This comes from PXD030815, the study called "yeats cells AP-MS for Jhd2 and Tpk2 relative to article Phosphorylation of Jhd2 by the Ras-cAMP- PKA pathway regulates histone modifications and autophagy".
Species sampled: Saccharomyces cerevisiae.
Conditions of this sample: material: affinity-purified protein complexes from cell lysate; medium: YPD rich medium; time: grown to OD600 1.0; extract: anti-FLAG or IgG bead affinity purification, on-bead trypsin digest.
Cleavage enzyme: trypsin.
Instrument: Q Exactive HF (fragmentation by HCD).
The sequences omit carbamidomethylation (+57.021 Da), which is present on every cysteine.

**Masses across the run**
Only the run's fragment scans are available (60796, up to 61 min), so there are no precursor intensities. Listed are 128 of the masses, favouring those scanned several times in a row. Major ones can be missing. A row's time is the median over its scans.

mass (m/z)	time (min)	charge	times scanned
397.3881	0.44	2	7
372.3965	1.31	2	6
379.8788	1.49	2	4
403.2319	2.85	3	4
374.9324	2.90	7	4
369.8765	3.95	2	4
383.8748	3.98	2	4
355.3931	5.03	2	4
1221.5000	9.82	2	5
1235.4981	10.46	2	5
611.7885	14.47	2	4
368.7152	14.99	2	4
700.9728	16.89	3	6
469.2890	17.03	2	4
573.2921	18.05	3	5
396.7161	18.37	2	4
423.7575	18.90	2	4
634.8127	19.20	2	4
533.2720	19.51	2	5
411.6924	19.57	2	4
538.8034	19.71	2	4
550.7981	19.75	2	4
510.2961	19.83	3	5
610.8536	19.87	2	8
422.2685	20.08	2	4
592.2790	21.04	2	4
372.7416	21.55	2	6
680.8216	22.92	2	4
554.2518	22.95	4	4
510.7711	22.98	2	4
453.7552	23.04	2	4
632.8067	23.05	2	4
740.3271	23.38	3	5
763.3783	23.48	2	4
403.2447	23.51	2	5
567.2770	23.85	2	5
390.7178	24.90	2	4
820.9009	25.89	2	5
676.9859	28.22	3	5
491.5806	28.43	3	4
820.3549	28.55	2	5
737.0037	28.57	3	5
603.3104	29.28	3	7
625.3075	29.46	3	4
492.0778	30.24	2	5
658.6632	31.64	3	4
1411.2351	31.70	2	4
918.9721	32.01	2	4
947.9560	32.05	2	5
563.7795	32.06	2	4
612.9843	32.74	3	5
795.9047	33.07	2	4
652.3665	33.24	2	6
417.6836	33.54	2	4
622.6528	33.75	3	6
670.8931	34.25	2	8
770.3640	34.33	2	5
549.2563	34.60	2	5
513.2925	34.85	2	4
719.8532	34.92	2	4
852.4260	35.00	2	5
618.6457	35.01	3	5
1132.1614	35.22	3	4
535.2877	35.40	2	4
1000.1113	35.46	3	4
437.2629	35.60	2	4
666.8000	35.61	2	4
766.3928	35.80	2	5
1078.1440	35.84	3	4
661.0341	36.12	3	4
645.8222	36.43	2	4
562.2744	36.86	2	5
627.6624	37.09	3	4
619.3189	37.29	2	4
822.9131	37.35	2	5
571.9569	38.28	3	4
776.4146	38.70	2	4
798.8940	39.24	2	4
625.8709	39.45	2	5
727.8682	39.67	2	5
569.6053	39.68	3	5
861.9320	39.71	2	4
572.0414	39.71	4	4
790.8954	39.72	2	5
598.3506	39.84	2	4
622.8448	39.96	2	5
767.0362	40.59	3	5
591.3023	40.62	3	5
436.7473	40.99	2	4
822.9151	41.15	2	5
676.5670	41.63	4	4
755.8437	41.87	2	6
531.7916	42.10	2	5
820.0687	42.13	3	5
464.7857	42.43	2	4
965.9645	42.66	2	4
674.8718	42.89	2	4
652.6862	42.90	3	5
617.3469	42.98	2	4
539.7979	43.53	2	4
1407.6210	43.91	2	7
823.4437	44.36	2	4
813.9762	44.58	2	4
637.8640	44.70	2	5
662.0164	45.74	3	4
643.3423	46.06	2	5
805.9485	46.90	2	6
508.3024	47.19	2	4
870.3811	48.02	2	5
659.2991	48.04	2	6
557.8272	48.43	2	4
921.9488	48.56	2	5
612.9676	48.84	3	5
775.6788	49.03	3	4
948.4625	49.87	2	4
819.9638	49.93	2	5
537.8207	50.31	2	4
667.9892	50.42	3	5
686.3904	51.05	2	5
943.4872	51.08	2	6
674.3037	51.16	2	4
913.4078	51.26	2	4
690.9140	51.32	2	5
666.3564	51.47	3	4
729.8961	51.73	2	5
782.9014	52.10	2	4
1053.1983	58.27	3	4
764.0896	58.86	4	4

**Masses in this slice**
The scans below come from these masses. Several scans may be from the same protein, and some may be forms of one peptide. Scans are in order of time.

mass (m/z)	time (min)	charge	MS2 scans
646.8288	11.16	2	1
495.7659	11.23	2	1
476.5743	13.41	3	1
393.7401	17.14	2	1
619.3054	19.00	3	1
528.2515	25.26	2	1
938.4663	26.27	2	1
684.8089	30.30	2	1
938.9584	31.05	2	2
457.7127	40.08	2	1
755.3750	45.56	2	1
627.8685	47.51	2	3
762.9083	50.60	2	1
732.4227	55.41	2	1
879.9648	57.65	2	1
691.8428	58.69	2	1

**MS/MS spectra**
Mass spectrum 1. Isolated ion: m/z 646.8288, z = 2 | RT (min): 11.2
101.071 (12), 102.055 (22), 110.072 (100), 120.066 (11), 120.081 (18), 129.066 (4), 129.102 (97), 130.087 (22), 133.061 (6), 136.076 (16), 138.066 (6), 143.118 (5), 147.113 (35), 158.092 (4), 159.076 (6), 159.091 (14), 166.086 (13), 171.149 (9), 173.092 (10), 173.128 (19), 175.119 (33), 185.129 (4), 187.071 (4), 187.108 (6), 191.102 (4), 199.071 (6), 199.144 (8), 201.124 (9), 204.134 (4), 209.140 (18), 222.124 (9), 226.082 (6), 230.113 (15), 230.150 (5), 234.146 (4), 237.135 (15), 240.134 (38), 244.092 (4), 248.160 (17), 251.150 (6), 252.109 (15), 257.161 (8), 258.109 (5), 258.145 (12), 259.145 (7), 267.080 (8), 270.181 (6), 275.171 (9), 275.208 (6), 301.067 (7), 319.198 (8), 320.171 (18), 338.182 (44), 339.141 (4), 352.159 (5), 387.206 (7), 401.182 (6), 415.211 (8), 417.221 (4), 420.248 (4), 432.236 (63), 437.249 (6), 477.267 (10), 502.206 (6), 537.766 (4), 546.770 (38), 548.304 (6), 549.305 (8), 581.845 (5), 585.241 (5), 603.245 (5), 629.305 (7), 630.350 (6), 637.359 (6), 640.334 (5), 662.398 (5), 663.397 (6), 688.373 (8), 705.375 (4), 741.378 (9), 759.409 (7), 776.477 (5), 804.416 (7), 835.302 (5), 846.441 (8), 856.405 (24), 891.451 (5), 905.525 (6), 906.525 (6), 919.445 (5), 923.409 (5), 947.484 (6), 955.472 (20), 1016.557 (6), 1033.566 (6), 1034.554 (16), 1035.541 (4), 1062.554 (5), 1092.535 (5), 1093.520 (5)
Rank 1: SLHVDTYGTATK
How sure: very high
Source protein: S-adenosylmethionine synthase 1 (SAM1, P10659) (or a close relative)
Explained peaks: 110.072 (immonium H), 129.102 (y1-18), 130.087 (y1-17), 136.076 (immonium Y), 147.113 (y1), 173.128 (a2), 201.124 (b2), 230.113 (internal GTA), 230.150 (y2-18), 248.160 (y2), 319.198 (y3), 320.171 (b3-18), 338.182 (b3), 352.159 (internal HVD), 420.248 (y4), 437.249 (b4), 477.267 (y5), 537.766 (y10-18^2), 546.770 (y10^2), 640.334 (y6), 741.378 (y7), 856.405 (y8), 955.472 (y9), 1092.535 (y10)

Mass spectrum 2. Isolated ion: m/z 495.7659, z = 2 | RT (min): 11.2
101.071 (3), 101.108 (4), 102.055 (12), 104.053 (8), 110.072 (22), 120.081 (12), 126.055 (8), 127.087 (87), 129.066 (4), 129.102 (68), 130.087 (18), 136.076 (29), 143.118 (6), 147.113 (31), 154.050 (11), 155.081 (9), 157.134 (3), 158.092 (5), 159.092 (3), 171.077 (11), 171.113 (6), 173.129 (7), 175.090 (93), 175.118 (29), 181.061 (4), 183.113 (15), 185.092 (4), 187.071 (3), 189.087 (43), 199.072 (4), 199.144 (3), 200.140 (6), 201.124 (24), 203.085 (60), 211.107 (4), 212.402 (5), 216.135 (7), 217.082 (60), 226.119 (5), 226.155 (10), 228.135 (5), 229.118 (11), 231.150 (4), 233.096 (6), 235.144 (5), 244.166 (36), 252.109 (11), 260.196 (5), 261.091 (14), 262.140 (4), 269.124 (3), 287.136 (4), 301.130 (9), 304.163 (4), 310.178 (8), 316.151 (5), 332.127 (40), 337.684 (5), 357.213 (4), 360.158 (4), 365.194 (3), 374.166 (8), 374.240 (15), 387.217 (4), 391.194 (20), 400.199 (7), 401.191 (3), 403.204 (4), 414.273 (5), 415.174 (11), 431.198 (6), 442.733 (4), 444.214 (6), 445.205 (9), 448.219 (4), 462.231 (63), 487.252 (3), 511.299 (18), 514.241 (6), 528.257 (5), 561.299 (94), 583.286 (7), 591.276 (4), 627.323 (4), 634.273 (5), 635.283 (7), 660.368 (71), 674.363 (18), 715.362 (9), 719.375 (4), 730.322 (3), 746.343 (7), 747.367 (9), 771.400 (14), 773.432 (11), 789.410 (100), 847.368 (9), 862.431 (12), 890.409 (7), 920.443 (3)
Rank 1: KFGEDGLPK
How sure: high
Source protein: Glutamate synthase [NADH] (GLT1, Q12680)
Explained peaks: 101.108 (a1), 102.055 (immonium E), 120.081 (immonium F), 129.102 (y1-18), 130.087 (y1-17), 147.113 (y1), 226.155 (y2-18), 244.166 (y2), 414.273 (y4), 445.205 (b4-17), 462.231 (b4), 487.252 (precursor-17^2), 715.362 (y7), 719.375 (a7), 747.367 (b7), 862.431 (y8)
Apparently also in the isolation window: AMEVVASER, charge 2, m/z 496.25; its peaks: 175.118 (y1), 203.085 (b2), 304.163 (y2), 332.127 (b3), 391.194 (y3), 431.198 (b4), 561.299 (y5), 660.368 (y6), 789.410 (y7)

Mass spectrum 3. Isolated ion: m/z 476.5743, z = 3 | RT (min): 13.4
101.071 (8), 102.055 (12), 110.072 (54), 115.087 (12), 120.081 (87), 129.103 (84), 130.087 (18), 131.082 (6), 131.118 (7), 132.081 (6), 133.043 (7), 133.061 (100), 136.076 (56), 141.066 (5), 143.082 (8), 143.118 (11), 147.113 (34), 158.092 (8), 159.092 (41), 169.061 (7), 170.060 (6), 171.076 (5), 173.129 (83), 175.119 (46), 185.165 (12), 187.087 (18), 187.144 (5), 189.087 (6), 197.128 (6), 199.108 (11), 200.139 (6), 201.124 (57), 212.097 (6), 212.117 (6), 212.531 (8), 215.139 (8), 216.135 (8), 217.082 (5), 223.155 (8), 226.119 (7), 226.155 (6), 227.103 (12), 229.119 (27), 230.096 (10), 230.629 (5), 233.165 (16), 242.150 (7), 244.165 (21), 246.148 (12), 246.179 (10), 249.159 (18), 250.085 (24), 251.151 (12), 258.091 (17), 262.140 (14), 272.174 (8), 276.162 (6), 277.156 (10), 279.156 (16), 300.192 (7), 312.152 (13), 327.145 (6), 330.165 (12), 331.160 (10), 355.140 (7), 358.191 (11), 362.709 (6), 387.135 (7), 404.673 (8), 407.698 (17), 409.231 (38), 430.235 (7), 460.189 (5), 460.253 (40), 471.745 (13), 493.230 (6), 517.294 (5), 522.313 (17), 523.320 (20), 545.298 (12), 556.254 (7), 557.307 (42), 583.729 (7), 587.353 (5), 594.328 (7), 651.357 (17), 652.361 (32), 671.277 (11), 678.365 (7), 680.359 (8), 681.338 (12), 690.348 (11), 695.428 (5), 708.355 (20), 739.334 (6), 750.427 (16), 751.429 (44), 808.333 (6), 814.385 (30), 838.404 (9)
Rank 1: EGWIKPCPPSTR
How sure: very high
Source protein: Glutamate synthase [NADH] (GLT1, Q12680)
Explained peaks: 102.055 (a1), 133.043 (immonium C(cam)), 158.092 (y1-17), 159.092 (immonium W), 169.061 (b2-18), 175.119 (y1), 230.629 (y4^2), 279.156 (y5^2), 355.140 (b3-18), 407.698 (y7^2), 460.253 (y4), 471.745 (y8^2), 557.307 (y5), 814.385 (y7)

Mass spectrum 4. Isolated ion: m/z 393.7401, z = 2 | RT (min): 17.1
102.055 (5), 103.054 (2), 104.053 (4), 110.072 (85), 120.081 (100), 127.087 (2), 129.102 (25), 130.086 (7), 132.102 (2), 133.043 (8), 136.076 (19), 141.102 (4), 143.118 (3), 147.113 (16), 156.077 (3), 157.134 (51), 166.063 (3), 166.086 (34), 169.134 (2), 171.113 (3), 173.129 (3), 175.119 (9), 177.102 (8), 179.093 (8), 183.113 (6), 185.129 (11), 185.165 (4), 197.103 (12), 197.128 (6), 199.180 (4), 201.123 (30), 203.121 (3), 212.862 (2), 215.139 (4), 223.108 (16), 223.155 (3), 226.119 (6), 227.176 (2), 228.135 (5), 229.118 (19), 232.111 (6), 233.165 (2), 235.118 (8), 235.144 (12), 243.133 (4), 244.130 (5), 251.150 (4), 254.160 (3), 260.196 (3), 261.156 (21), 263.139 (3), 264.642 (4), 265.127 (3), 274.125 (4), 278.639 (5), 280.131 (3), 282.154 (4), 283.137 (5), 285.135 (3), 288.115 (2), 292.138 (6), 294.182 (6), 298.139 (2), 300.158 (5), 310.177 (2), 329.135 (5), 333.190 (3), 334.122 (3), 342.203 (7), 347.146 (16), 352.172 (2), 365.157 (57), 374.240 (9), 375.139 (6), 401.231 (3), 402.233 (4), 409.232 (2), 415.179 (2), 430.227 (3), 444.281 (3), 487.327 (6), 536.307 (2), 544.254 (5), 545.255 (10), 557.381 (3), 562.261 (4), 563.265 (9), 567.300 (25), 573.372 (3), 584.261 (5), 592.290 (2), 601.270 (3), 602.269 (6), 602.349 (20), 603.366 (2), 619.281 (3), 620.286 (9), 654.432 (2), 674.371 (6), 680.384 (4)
Rank 1: ALDLLNK
How sure: very high
Source protein: Protein THO1 (THO1, P40040)
Explained peaks: 129.102 (y1-18), 130.086 (y1-17), 147.113 (y1), 157.134 (a2), 185.129 (b2), 244.130 (y2-17), 261.156 (y2), 300.158 (b3), 374.240 (y3), 487.327 (y4), 602.349 (y5)

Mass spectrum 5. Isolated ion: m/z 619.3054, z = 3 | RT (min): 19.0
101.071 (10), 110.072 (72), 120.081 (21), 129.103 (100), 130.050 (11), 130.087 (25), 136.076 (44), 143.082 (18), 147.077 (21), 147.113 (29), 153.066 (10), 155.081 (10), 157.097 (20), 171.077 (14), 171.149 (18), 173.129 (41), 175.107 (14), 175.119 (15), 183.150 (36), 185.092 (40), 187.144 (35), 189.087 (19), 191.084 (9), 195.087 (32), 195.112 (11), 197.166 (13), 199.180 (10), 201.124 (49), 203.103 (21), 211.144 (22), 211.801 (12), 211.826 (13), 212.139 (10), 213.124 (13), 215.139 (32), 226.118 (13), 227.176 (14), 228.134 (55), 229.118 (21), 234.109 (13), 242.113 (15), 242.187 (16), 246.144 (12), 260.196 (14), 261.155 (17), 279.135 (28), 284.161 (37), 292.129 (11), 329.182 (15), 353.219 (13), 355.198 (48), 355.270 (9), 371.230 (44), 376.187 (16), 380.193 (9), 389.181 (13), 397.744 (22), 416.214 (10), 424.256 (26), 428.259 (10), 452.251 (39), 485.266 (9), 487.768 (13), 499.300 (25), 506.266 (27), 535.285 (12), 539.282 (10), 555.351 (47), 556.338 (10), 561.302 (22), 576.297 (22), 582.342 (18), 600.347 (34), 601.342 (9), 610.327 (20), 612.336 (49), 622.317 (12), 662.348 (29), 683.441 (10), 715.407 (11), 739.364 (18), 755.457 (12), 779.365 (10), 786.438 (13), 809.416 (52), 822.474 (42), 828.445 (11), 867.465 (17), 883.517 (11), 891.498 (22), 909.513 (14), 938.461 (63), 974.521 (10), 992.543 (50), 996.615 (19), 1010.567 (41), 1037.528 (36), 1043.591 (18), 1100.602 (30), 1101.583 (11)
Rank 1: RGTIATLDDSSYSIDGGK
How sure: high
Source protein: Glutamate synthase [NADH] (GLT1, Q12680)
Explained peaks: 129.103 (y1-18), 130.087 (y1-17), 136.076 (immonium Y), 147.113 (y1), 261.155 (y3), 376.187 (y4), 428.259 (b4), 499.300 (b5), 576.297 (y6), 582.342 (b6-18), 600.347 (b6), 739.364 (y7), 828.445 (b8)

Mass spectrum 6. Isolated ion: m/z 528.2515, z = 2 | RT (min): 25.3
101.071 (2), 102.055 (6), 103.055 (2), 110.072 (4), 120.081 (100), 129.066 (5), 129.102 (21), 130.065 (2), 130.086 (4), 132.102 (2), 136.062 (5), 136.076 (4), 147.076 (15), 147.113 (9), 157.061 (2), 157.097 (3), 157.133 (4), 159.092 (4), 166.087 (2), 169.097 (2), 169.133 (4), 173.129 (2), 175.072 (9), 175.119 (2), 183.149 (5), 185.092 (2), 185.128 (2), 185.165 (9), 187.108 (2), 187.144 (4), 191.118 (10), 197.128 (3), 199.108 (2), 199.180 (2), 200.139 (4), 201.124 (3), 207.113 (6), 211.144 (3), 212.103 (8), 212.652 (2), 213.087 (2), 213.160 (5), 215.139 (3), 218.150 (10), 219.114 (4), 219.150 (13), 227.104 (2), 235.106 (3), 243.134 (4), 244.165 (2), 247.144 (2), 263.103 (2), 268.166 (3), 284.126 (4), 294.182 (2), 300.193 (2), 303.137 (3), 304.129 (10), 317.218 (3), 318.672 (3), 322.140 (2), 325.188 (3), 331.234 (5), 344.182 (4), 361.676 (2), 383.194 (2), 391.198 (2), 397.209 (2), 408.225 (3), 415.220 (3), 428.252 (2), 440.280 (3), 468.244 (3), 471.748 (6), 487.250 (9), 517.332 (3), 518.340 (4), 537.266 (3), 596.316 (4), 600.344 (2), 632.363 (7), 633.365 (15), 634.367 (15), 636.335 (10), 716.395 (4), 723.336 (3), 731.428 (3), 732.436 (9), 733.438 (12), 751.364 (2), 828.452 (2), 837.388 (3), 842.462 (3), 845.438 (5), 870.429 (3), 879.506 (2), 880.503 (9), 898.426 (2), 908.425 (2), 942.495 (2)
Rank 1: FANWENFK
How sure: high
Source protein: Acetyl-CoA hydrolase (ACH1, P32316)
Explained peaks: 102.055 (immonium E), 120.081 (immonium F), 129.102 (y1-18), 130.086 (y1-17), 147.113 (y1), 159.092 (immonium W), 191.118 (a2), 219.114 (b2), 294.182 (y2), 391.198 (y3-17), 408.225 (y3), 537.266 (y4), 723.336 (y5), 837.388 (y6), 908.425 (y7)

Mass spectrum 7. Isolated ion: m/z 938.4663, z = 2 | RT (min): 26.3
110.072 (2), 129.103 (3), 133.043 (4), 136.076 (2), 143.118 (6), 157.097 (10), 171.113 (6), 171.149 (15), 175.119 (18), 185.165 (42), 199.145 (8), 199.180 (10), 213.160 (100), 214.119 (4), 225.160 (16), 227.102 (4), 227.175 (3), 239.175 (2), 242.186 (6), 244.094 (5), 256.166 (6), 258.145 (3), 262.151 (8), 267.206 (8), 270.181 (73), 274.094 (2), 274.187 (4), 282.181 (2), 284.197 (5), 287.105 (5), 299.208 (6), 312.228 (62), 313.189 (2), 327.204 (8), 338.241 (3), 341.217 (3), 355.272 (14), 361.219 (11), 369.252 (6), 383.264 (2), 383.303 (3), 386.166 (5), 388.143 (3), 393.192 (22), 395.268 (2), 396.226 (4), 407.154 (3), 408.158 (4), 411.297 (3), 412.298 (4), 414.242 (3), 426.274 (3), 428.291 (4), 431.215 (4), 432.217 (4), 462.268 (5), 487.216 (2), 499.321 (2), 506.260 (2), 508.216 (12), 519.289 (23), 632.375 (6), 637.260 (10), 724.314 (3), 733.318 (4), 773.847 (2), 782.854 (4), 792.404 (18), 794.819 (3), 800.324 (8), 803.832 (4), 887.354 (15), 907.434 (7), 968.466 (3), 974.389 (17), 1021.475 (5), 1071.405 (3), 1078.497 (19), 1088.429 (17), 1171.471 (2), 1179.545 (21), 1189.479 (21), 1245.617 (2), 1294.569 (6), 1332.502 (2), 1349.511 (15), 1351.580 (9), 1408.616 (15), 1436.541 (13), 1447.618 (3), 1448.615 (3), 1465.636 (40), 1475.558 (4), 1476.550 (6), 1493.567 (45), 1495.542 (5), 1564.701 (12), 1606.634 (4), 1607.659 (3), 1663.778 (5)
Rank 1: VIVVGGGDTGNDCLGTSVR
How sure: very high
Source protein: Glutamate synthase [NADH] (GLT1, Q12680)
Explained peaks: 129.103 (internal VG-28), 133.043 (immonium C(cam)), 143.118 (internal LG-28), 157.097 (internal VG), 171.113 (internal LG), 171.149 (internal VV-28), 175.119 (y1), 185.165 (a2), 199.145 (internal VV), 213.160 (b2), 214.119 (internal VGG), 256.166 (internal VVG), 274.187 (y2), 312.228 (b3), 313.189 (internal VVGG), 361.219 (y3), 369.252 (internal IVVG), 383.303 (a4), 411.297 (b4), 462.268 (y4), 519.289 (y5), 632.375 (y6), 724.314 (y15-18^2), 733.318 (y15^2), 773.847 (y16-18^2), 782.854 (y16^2), 792.404 (y7), 907.434 (y8), 1021.475 (y9), 1078.497 (y10), 1179.545 (y11), 1294.569 (y12), 1351.580 (y13), 1408.616 (y14), 1447.618 (y15-18), 1448.615 (y15-17), 1465.636 (y15), 1564.701 (y16), 1663.778 (y17)

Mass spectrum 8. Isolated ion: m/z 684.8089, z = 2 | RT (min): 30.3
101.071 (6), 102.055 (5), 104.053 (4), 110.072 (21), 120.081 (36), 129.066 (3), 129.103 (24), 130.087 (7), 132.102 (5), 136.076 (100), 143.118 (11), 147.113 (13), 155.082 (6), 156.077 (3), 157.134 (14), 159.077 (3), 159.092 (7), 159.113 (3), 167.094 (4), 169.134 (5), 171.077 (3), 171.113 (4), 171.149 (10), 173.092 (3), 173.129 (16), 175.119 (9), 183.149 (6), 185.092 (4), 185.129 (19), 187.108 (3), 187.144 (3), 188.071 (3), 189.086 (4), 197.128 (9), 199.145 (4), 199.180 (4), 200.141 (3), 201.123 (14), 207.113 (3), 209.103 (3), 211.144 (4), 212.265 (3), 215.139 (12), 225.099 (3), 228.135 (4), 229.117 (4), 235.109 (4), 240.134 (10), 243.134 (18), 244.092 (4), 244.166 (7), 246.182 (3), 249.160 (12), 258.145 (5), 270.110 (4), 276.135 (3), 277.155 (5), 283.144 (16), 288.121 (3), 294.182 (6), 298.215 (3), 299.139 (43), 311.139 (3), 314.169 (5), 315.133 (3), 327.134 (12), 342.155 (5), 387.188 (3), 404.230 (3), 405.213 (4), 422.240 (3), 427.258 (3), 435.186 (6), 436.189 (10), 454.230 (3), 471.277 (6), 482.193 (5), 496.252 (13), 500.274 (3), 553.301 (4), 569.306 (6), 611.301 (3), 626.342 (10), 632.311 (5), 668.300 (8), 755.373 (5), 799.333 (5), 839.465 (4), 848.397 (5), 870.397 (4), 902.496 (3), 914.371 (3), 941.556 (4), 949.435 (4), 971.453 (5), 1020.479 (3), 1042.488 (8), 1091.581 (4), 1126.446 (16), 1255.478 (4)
Rank 1: YYATDADFQFK
How sure: very high
Source protein: Glycylpeptide N-tetradecanoyltransferase (NMT1, P14743)
Explained peaks: 101.071 (immonium Q), 120.081 (immonium F), 129.103 (y1-18), 130.087 (y1-17), 136.076 (immonium Y), 147.113 (y1), 270.110 (internal ATD-18), 277.155 (y2-17), 288.121 (internal ATD), 294.182 (y2), 299.139 (a2), 327.134 (b2), 404.230 (y3-18), 405.213 (y3-17), 422.240 (y3), 569.306 (y4), 755.373 (y6), 870.397 (y7), 971.453 (y8), 1042.488 (y9)

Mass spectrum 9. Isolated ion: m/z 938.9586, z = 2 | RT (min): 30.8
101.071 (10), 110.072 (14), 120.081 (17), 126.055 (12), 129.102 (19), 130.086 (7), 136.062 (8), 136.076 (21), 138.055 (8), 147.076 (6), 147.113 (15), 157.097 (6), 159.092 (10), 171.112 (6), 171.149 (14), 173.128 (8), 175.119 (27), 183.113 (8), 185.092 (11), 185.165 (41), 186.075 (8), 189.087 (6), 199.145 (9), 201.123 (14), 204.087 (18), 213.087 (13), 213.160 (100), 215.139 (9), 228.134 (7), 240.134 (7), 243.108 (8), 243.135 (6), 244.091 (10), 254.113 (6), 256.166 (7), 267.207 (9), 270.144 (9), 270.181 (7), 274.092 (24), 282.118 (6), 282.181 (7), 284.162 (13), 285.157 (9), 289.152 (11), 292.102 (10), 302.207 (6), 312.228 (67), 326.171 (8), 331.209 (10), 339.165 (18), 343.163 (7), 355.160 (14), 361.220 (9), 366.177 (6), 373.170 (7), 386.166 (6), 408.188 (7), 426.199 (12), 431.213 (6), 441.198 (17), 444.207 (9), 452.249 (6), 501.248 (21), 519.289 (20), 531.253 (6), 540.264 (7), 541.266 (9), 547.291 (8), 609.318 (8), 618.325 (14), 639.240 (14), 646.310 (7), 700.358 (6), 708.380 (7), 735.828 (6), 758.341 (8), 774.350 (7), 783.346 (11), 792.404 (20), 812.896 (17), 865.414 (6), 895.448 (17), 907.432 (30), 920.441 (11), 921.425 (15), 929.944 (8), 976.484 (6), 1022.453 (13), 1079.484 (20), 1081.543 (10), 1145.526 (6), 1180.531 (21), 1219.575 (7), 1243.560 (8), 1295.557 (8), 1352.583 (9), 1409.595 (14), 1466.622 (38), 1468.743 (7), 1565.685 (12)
Against scan 7, the neutral mass is about 0.98 Da heavier. Recurring here: scan 7's b2, b3, y1, y3, y5, y7 and y8. Shifted by that mass: that scan's y9 to 1022.453, y10 to 1079.484, y11 to 1180.531, y12 to 1295.557, y13 to 1352.583.
Rank 1: VIVVGGGDTGN(+0.98)DCLGTSVR
How sure: very high
Source protein: Glutamate synthase [NADH] (GLT1, Q12680)
Explained peaks: 175.119 (y1), 185.165 (a2), 213.160 (b2), 256.166 (internal VVG), 312.228 (b3), 361.220 (y3), 519.289 (y5), 774.350 (y16-18^2), 783.346 (y16^2), 792.404 (y7), 907.432 (y8), 929.944 (precursor-18^2), 1022.453 (y9), 1079.484 (y10), 1180.531 (y11), 1295.557 (y12), 1352.583 (y13), 1409.595 (y14), 1466.622 (y15), 1565.685 (y16)

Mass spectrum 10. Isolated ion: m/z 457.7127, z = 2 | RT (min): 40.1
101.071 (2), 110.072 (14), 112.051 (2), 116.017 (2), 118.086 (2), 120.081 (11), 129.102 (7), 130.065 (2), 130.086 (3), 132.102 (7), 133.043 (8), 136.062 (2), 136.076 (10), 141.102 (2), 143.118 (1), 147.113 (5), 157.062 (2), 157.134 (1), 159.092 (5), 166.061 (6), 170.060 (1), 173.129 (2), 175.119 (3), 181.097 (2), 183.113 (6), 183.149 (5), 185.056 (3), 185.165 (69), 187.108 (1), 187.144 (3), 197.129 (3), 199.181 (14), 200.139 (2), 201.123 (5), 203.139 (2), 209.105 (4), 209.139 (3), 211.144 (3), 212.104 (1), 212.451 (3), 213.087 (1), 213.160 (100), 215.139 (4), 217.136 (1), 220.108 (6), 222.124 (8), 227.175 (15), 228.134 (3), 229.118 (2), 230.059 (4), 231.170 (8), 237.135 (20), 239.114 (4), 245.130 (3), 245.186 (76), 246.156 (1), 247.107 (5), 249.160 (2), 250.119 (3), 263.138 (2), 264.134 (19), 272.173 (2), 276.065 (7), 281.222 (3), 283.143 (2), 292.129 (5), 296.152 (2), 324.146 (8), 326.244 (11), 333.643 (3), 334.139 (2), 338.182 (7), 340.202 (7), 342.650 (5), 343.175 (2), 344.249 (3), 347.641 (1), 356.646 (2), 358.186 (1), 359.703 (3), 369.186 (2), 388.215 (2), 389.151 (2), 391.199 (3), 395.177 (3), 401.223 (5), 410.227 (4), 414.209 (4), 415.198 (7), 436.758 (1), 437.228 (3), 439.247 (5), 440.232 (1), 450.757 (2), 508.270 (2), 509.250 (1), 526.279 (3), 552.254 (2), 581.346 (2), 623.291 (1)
Rank 1: CDIWHAL
How sure: low
Source protein: Glycylpeptide N-tetradecanoyltransferase (NMT1, P14743), if the peptide is right
Explained peaks: 110.072 (immonium H), 132.102 (y1), 133.043 (a1), 159.092 (immonium W), 203.139 (y2), 276.065 (b2), 340.202 (y3), 347.641 (b5-18^2), 356.646 (b5^2), 389.151 (b3), 508.270 (y4-18), 526.279 (y4)

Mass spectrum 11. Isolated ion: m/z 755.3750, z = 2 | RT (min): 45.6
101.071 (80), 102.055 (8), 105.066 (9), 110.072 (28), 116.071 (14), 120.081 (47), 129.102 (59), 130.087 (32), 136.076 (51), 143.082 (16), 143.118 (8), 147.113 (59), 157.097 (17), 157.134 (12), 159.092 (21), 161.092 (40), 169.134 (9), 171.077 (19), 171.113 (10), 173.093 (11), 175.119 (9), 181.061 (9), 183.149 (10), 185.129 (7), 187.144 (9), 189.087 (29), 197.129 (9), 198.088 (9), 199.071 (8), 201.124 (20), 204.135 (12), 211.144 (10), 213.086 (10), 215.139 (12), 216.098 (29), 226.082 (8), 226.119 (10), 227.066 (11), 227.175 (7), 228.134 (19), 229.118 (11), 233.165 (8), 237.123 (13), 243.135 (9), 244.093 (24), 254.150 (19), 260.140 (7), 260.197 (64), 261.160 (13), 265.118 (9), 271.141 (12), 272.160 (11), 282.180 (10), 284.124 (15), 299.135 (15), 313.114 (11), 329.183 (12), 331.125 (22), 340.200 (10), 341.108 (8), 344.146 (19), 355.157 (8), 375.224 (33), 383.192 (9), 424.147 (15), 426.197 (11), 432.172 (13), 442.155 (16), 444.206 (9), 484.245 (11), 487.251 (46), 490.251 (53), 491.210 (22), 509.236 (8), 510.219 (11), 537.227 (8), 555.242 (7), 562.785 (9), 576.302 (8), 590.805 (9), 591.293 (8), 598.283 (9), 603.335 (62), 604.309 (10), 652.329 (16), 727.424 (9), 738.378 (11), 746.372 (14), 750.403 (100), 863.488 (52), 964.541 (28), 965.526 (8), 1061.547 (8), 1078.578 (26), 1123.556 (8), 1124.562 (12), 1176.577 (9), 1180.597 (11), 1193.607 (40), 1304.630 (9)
Rank 1: TSQDNTLFLDDLK
How sure: very high
Source protein: Glycylpeptide N-tetradecanoyltransferase (NMT1, P14743)
Explained peaks: 101.071 (immonium Q), 120.081 (immonium F), 129.102 (y1-18), 130.087 (y1-17), 147.113 (y1), 161.092 (a2), 171.077 (b2-18), 187.144 (internal TL-28), 189.087 (b2), 197.129 (internal TL-18), 198.088 (internal SQ-18), 201.124 (internal LD-28), 215.139 (internal TL), 216.098 (internal SQ), 229.118 (internal LD), 233.165 (internal LF-28), 244.093 (internal QD), 260.197 (y2), 261.160 (internal LF), 299.135 (b3-18), 313.114 (internal SQD-18), 329.183 (internal NTL), 331.125 (internal SQD), 344.146 (internal LDD), 375.224 (y3), 432.172 (b4), 444.206 (internal DNTL), 490.251 (y4), 603.335 (y5), 652.329 (y11-18^2), 746.372 (precursor-18^2), 750.403 (y6), 863.488 (y7), 964.541 (y8), 1061.547 (y9-17), 1078.578 (y9), 1176.577 (y10-17), 1193.607 (y10), 1304.630 (y11-17)

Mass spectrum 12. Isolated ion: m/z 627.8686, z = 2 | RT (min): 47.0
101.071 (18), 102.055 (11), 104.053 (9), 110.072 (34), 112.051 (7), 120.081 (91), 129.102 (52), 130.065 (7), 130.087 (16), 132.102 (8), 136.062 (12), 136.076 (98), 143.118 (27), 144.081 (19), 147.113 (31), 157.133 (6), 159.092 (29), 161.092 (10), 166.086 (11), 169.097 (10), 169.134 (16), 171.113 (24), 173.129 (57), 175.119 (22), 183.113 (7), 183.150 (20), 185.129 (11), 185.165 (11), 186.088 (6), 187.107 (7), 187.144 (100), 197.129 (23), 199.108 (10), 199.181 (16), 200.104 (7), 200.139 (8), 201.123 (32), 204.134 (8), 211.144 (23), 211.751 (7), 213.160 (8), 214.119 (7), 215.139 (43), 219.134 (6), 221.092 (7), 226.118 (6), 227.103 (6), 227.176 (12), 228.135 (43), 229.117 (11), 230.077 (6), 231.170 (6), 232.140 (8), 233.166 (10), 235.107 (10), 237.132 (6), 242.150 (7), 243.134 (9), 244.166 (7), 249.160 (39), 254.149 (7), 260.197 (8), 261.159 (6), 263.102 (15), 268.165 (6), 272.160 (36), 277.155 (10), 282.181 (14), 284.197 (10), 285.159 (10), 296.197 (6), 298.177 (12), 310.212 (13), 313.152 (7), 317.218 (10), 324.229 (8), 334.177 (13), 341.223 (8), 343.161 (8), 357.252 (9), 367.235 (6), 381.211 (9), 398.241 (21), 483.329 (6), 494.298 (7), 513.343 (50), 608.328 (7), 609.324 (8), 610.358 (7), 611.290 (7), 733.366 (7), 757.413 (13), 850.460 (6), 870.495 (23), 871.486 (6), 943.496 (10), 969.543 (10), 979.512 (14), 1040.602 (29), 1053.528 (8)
Rank 1: TLGIIEDPVGIK
How sure: very high
Source protein: Glutamate synthase [NADH] (GLT1, Q12680)
Explained peaks: 102.055 (immonium E), 129.102 (y1-18), 130.087 (y1-17), 147.113 (y1), 187.144 (a2), 197.129 (b2-18), 215.139 (b2), 244.166 (a3), 254.149 (b3-18), 260.197 (y2), 272.160 (b3), 284.197 (internal LGI), 317.218 (y3), 367.235 (b4-18), 513.343 (y5), 610.358 (y6-18), 757.413 (y7), 870.495 (y8), 1040.602 (y10)

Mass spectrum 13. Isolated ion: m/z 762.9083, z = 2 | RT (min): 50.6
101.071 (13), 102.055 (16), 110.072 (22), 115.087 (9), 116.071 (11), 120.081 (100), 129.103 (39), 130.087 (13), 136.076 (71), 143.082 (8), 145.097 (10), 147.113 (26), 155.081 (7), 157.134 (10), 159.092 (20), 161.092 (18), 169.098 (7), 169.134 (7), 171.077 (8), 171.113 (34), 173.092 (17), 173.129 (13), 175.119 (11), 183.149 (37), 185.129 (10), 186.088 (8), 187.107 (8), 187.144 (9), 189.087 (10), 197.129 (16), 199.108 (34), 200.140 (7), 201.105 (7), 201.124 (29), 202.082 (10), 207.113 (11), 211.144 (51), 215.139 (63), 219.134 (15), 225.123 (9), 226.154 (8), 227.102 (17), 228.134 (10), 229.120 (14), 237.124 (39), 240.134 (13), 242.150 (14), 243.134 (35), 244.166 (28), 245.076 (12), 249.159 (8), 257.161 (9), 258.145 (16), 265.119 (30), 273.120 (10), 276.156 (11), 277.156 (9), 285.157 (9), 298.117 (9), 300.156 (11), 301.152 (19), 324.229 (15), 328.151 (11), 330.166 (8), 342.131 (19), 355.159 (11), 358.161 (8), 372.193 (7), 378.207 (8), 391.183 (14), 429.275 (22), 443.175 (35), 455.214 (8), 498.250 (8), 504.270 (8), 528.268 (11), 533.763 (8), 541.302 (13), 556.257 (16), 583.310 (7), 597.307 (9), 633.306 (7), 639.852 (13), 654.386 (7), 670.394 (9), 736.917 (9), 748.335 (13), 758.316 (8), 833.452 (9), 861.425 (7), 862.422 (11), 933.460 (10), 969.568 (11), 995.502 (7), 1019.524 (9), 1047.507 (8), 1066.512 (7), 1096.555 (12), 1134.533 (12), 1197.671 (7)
Rank 1: TPEDISDKPLPLLS
How sure: very high
Source protein: Glycylpeptide N-tetradecanoyltransferase (NMT1, P14743)
Explained peaks: 102.055 (immonium E), 171.113 (a2), 199.108 (b2), 201.124 (y2-18), 219.134 (y2), 300.156 (a3), 328.151 (b3), 429.275 (y4), 443.175 (b4), 528.268 (a5), 556.257 (b5), 597.307 (b11^2), 758.316 (b7), 969.568 (y9), 1096.555 (b10), 1197.671 (y11)

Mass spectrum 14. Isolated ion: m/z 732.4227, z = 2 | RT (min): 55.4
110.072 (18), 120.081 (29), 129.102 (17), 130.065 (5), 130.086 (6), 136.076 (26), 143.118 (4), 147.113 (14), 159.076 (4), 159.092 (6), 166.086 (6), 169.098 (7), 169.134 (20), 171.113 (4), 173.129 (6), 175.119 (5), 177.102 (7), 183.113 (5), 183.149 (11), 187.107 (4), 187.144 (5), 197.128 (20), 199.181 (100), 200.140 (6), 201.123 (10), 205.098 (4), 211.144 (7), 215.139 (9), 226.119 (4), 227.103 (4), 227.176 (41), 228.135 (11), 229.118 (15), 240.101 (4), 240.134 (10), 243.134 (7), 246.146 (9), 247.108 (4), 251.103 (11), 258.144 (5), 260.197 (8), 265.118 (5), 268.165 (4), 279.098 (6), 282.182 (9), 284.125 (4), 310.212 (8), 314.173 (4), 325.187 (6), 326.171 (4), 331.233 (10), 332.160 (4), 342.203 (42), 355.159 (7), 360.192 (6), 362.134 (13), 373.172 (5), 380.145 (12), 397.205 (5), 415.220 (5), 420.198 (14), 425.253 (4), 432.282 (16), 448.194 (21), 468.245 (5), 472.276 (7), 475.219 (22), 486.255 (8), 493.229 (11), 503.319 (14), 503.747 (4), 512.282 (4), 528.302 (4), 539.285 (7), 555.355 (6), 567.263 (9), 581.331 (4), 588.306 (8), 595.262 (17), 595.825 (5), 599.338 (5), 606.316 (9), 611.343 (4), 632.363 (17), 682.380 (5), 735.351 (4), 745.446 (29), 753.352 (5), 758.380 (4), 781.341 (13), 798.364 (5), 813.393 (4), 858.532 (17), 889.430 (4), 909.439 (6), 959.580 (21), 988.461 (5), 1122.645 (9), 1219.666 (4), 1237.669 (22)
Rank 1: ILDYTIIEATAIK
How sure: very high
Source protein: Acetyl-CoA hydrolase (ACH1, P32316)
Explained peaks: 129.102 (y1-18), 130.086 (y1-17), 136.076 (immonium Y), 147.113 (y1), 199.181 (a2), 227.176 (b2), 260.197 (y2), 314.173 (internal IEA), 331.233 (y3), 342.203 (b3), 362.134 (internal DYT-18), 373.172 (internal EATA), 380.145 (internal DYT), 415.220 (internal IEAT), 432.282 (y4), 493.229 (internal LDYT), 503.319 (y5), 588.306 (b5-18), 606.316 (b5), 632.363 (y6), 745.446 (y7), 858.532 (y8), 959.580 (y9), 1122.645 (y10), 1219.666 (y11-18), 1237.669 (y11)

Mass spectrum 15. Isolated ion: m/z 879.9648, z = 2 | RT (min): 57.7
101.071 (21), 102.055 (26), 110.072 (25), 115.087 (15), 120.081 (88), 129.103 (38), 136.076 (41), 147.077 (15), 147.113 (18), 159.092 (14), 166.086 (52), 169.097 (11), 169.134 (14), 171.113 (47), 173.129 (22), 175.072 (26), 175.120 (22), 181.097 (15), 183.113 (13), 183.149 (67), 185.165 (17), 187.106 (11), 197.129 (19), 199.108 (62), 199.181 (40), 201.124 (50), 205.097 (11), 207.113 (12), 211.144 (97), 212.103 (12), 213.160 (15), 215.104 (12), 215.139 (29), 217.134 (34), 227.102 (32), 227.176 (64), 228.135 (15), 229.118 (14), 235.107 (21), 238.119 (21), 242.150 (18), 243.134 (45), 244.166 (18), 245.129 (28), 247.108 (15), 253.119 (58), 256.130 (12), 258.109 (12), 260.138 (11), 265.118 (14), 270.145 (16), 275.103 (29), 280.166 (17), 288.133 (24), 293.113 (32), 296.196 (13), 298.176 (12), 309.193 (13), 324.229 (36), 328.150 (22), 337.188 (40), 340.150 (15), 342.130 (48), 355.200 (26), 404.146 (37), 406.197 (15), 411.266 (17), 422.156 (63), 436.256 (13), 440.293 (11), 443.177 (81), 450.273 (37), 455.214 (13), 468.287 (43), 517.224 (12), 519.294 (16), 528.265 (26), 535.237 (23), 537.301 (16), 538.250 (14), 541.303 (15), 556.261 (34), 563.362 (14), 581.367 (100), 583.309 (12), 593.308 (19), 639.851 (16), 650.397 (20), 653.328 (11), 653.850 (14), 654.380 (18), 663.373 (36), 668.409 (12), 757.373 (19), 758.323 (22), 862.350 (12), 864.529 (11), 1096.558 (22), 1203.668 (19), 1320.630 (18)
Against scan 13, the neutral mass is about 234.11 Da heavier. The peaks in common include scan 13's b2, b3, b4, b5, b7 and b10. Moved by the same mass: scan 13's y4 to 663.373 (y6 here), y9 to 1203.668 (y11 here).
Rank 1: TPEDISDKPLPLLSSF
How sure: very high
Source protein: Glycylpeptide N-tetradecanoyltransferase (NMT1, P14743)
Explained peaks: 102.055 (immonium E), 120.081 (immonium F), 166.086 (y1), 171.113 (a2), 181.097 (b2-18), 199.108 (b2), 235.107 (y2-18), 253.119 (y2), 324.229 (internal LPL), 328.150 (b3), 340.150 (y3), 342.130 (internal PED), 443.177 (b4), 455.214 (internal PEDI), 528.265 (a5), 538.250 (b5-18), 556.261 (b5), 653.850 (b12^2), 663.373 (y6), 758.323 (b7), 1096.558 (b10), 1203.668 (y11)

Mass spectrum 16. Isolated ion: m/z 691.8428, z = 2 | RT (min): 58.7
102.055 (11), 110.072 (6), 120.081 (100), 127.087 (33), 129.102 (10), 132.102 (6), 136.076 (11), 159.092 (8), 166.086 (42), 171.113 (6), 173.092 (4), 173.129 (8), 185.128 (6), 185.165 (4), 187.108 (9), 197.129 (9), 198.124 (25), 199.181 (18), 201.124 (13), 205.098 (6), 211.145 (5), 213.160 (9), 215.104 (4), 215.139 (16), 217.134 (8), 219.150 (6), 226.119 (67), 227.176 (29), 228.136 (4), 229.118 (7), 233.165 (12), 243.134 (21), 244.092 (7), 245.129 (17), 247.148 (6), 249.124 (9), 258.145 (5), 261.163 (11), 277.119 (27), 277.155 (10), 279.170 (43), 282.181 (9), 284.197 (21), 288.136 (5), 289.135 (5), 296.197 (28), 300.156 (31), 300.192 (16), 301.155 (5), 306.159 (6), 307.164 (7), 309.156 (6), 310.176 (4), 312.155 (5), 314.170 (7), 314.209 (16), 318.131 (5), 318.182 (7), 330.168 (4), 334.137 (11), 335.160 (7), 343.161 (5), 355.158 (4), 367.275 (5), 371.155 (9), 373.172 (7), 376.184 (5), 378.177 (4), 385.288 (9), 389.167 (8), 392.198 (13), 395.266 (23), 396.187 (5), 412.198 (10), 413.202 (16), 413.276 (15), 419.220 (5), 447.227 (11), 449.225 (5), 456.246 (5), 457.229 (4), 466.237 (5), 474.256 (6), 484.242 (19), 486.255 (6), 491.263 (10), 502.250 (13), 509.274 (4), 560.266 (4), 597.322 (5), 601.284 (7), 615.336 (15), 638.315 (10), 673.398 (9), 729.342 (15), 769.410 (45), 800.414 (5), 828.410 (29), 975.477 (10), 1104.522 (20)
Rank 1: KEDIDQVFELF
How sure: very high
Source protein: Glycylpeptide N-tetradecanoyltransferase (NMT1, P14743)
Explained peaks: 102.055 (immonium E), 120.081 (immonium F), 166.086 (y1), 258.145 (b2), 279.170 (y2), 343.161 (internal DQV), 355.158 (b3-18), 373.172 (b3), 376.184 (internal VFE), 456.246 (internal IDQV), 486.255 (b4), 601.284 (b5), 729.342 (b6), 800.414 (a7), 828.410 (b7), 975.477 (b8), 1104.522 (b9)

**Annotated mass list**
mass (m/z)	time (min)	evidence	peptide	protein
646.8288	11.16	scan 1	SLHVDTYGTATK	SAM1 (or a close relative)
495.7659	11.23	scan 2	KFGEDGLPK	GLT1
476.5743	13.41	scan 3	EGWIKPCPPSTR	GLT1
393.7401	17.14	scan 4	ALDLLNK	THO1
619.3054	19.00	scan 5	RGTIATLDDSSYSIDGGK	GLT1
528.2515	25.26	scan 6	FANWENFK	ACH1
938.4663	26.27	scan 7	VIVVGGGDTGNDCLGTSVR	GLT1
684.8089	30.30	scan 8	YYATDADFQFK	NMT1
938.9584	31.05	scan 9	VIVVGGGDTGN(+0.98)DCLGTSVR	GLT1
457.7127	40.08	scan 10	CDIWHAL (only a guess)	NMT1, if the peptide is right
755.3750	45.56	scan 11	TSQDNTLFLDDLK	NMT1
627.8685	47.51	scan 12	TLGIIEDPVGIK	GLT1
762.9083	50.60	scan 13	TPEDISDKPLPLLS	NMT1
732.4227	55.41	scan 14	ILDYTIIEATAIK	ACH1
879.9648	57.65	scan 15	TPEDISDKPLPLLSSF	NMT1
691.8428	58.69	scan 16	KEDIDQVFELF	NMT1

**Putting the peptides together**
- Scans 2, 3, 5, 7, 9 and 12: 5 peptides of Glutamate synthase [NADH] (GLT1, Q12680). These scans cover residues 1338-1346, 1745-1756, 1769-1780, 1924-1942 and 2068-2085 of its 2145 residues.
- Scans 6 and 14: 2 peptides of Acetyl-CoA hydrolase (ACH1, P32316). These scans cover residues 139-151 and 336-343 of its 526 residues.
- Scans 8, 11, 13, 15 and 16: 5 peptides of Glycylpeptide N-tetradecanoyltransferase (NMT1, P14743). These scans cover residues 64-79, 266-276, 352-362 and 400-412 of its 455 residues. Scan 10 may belong here too.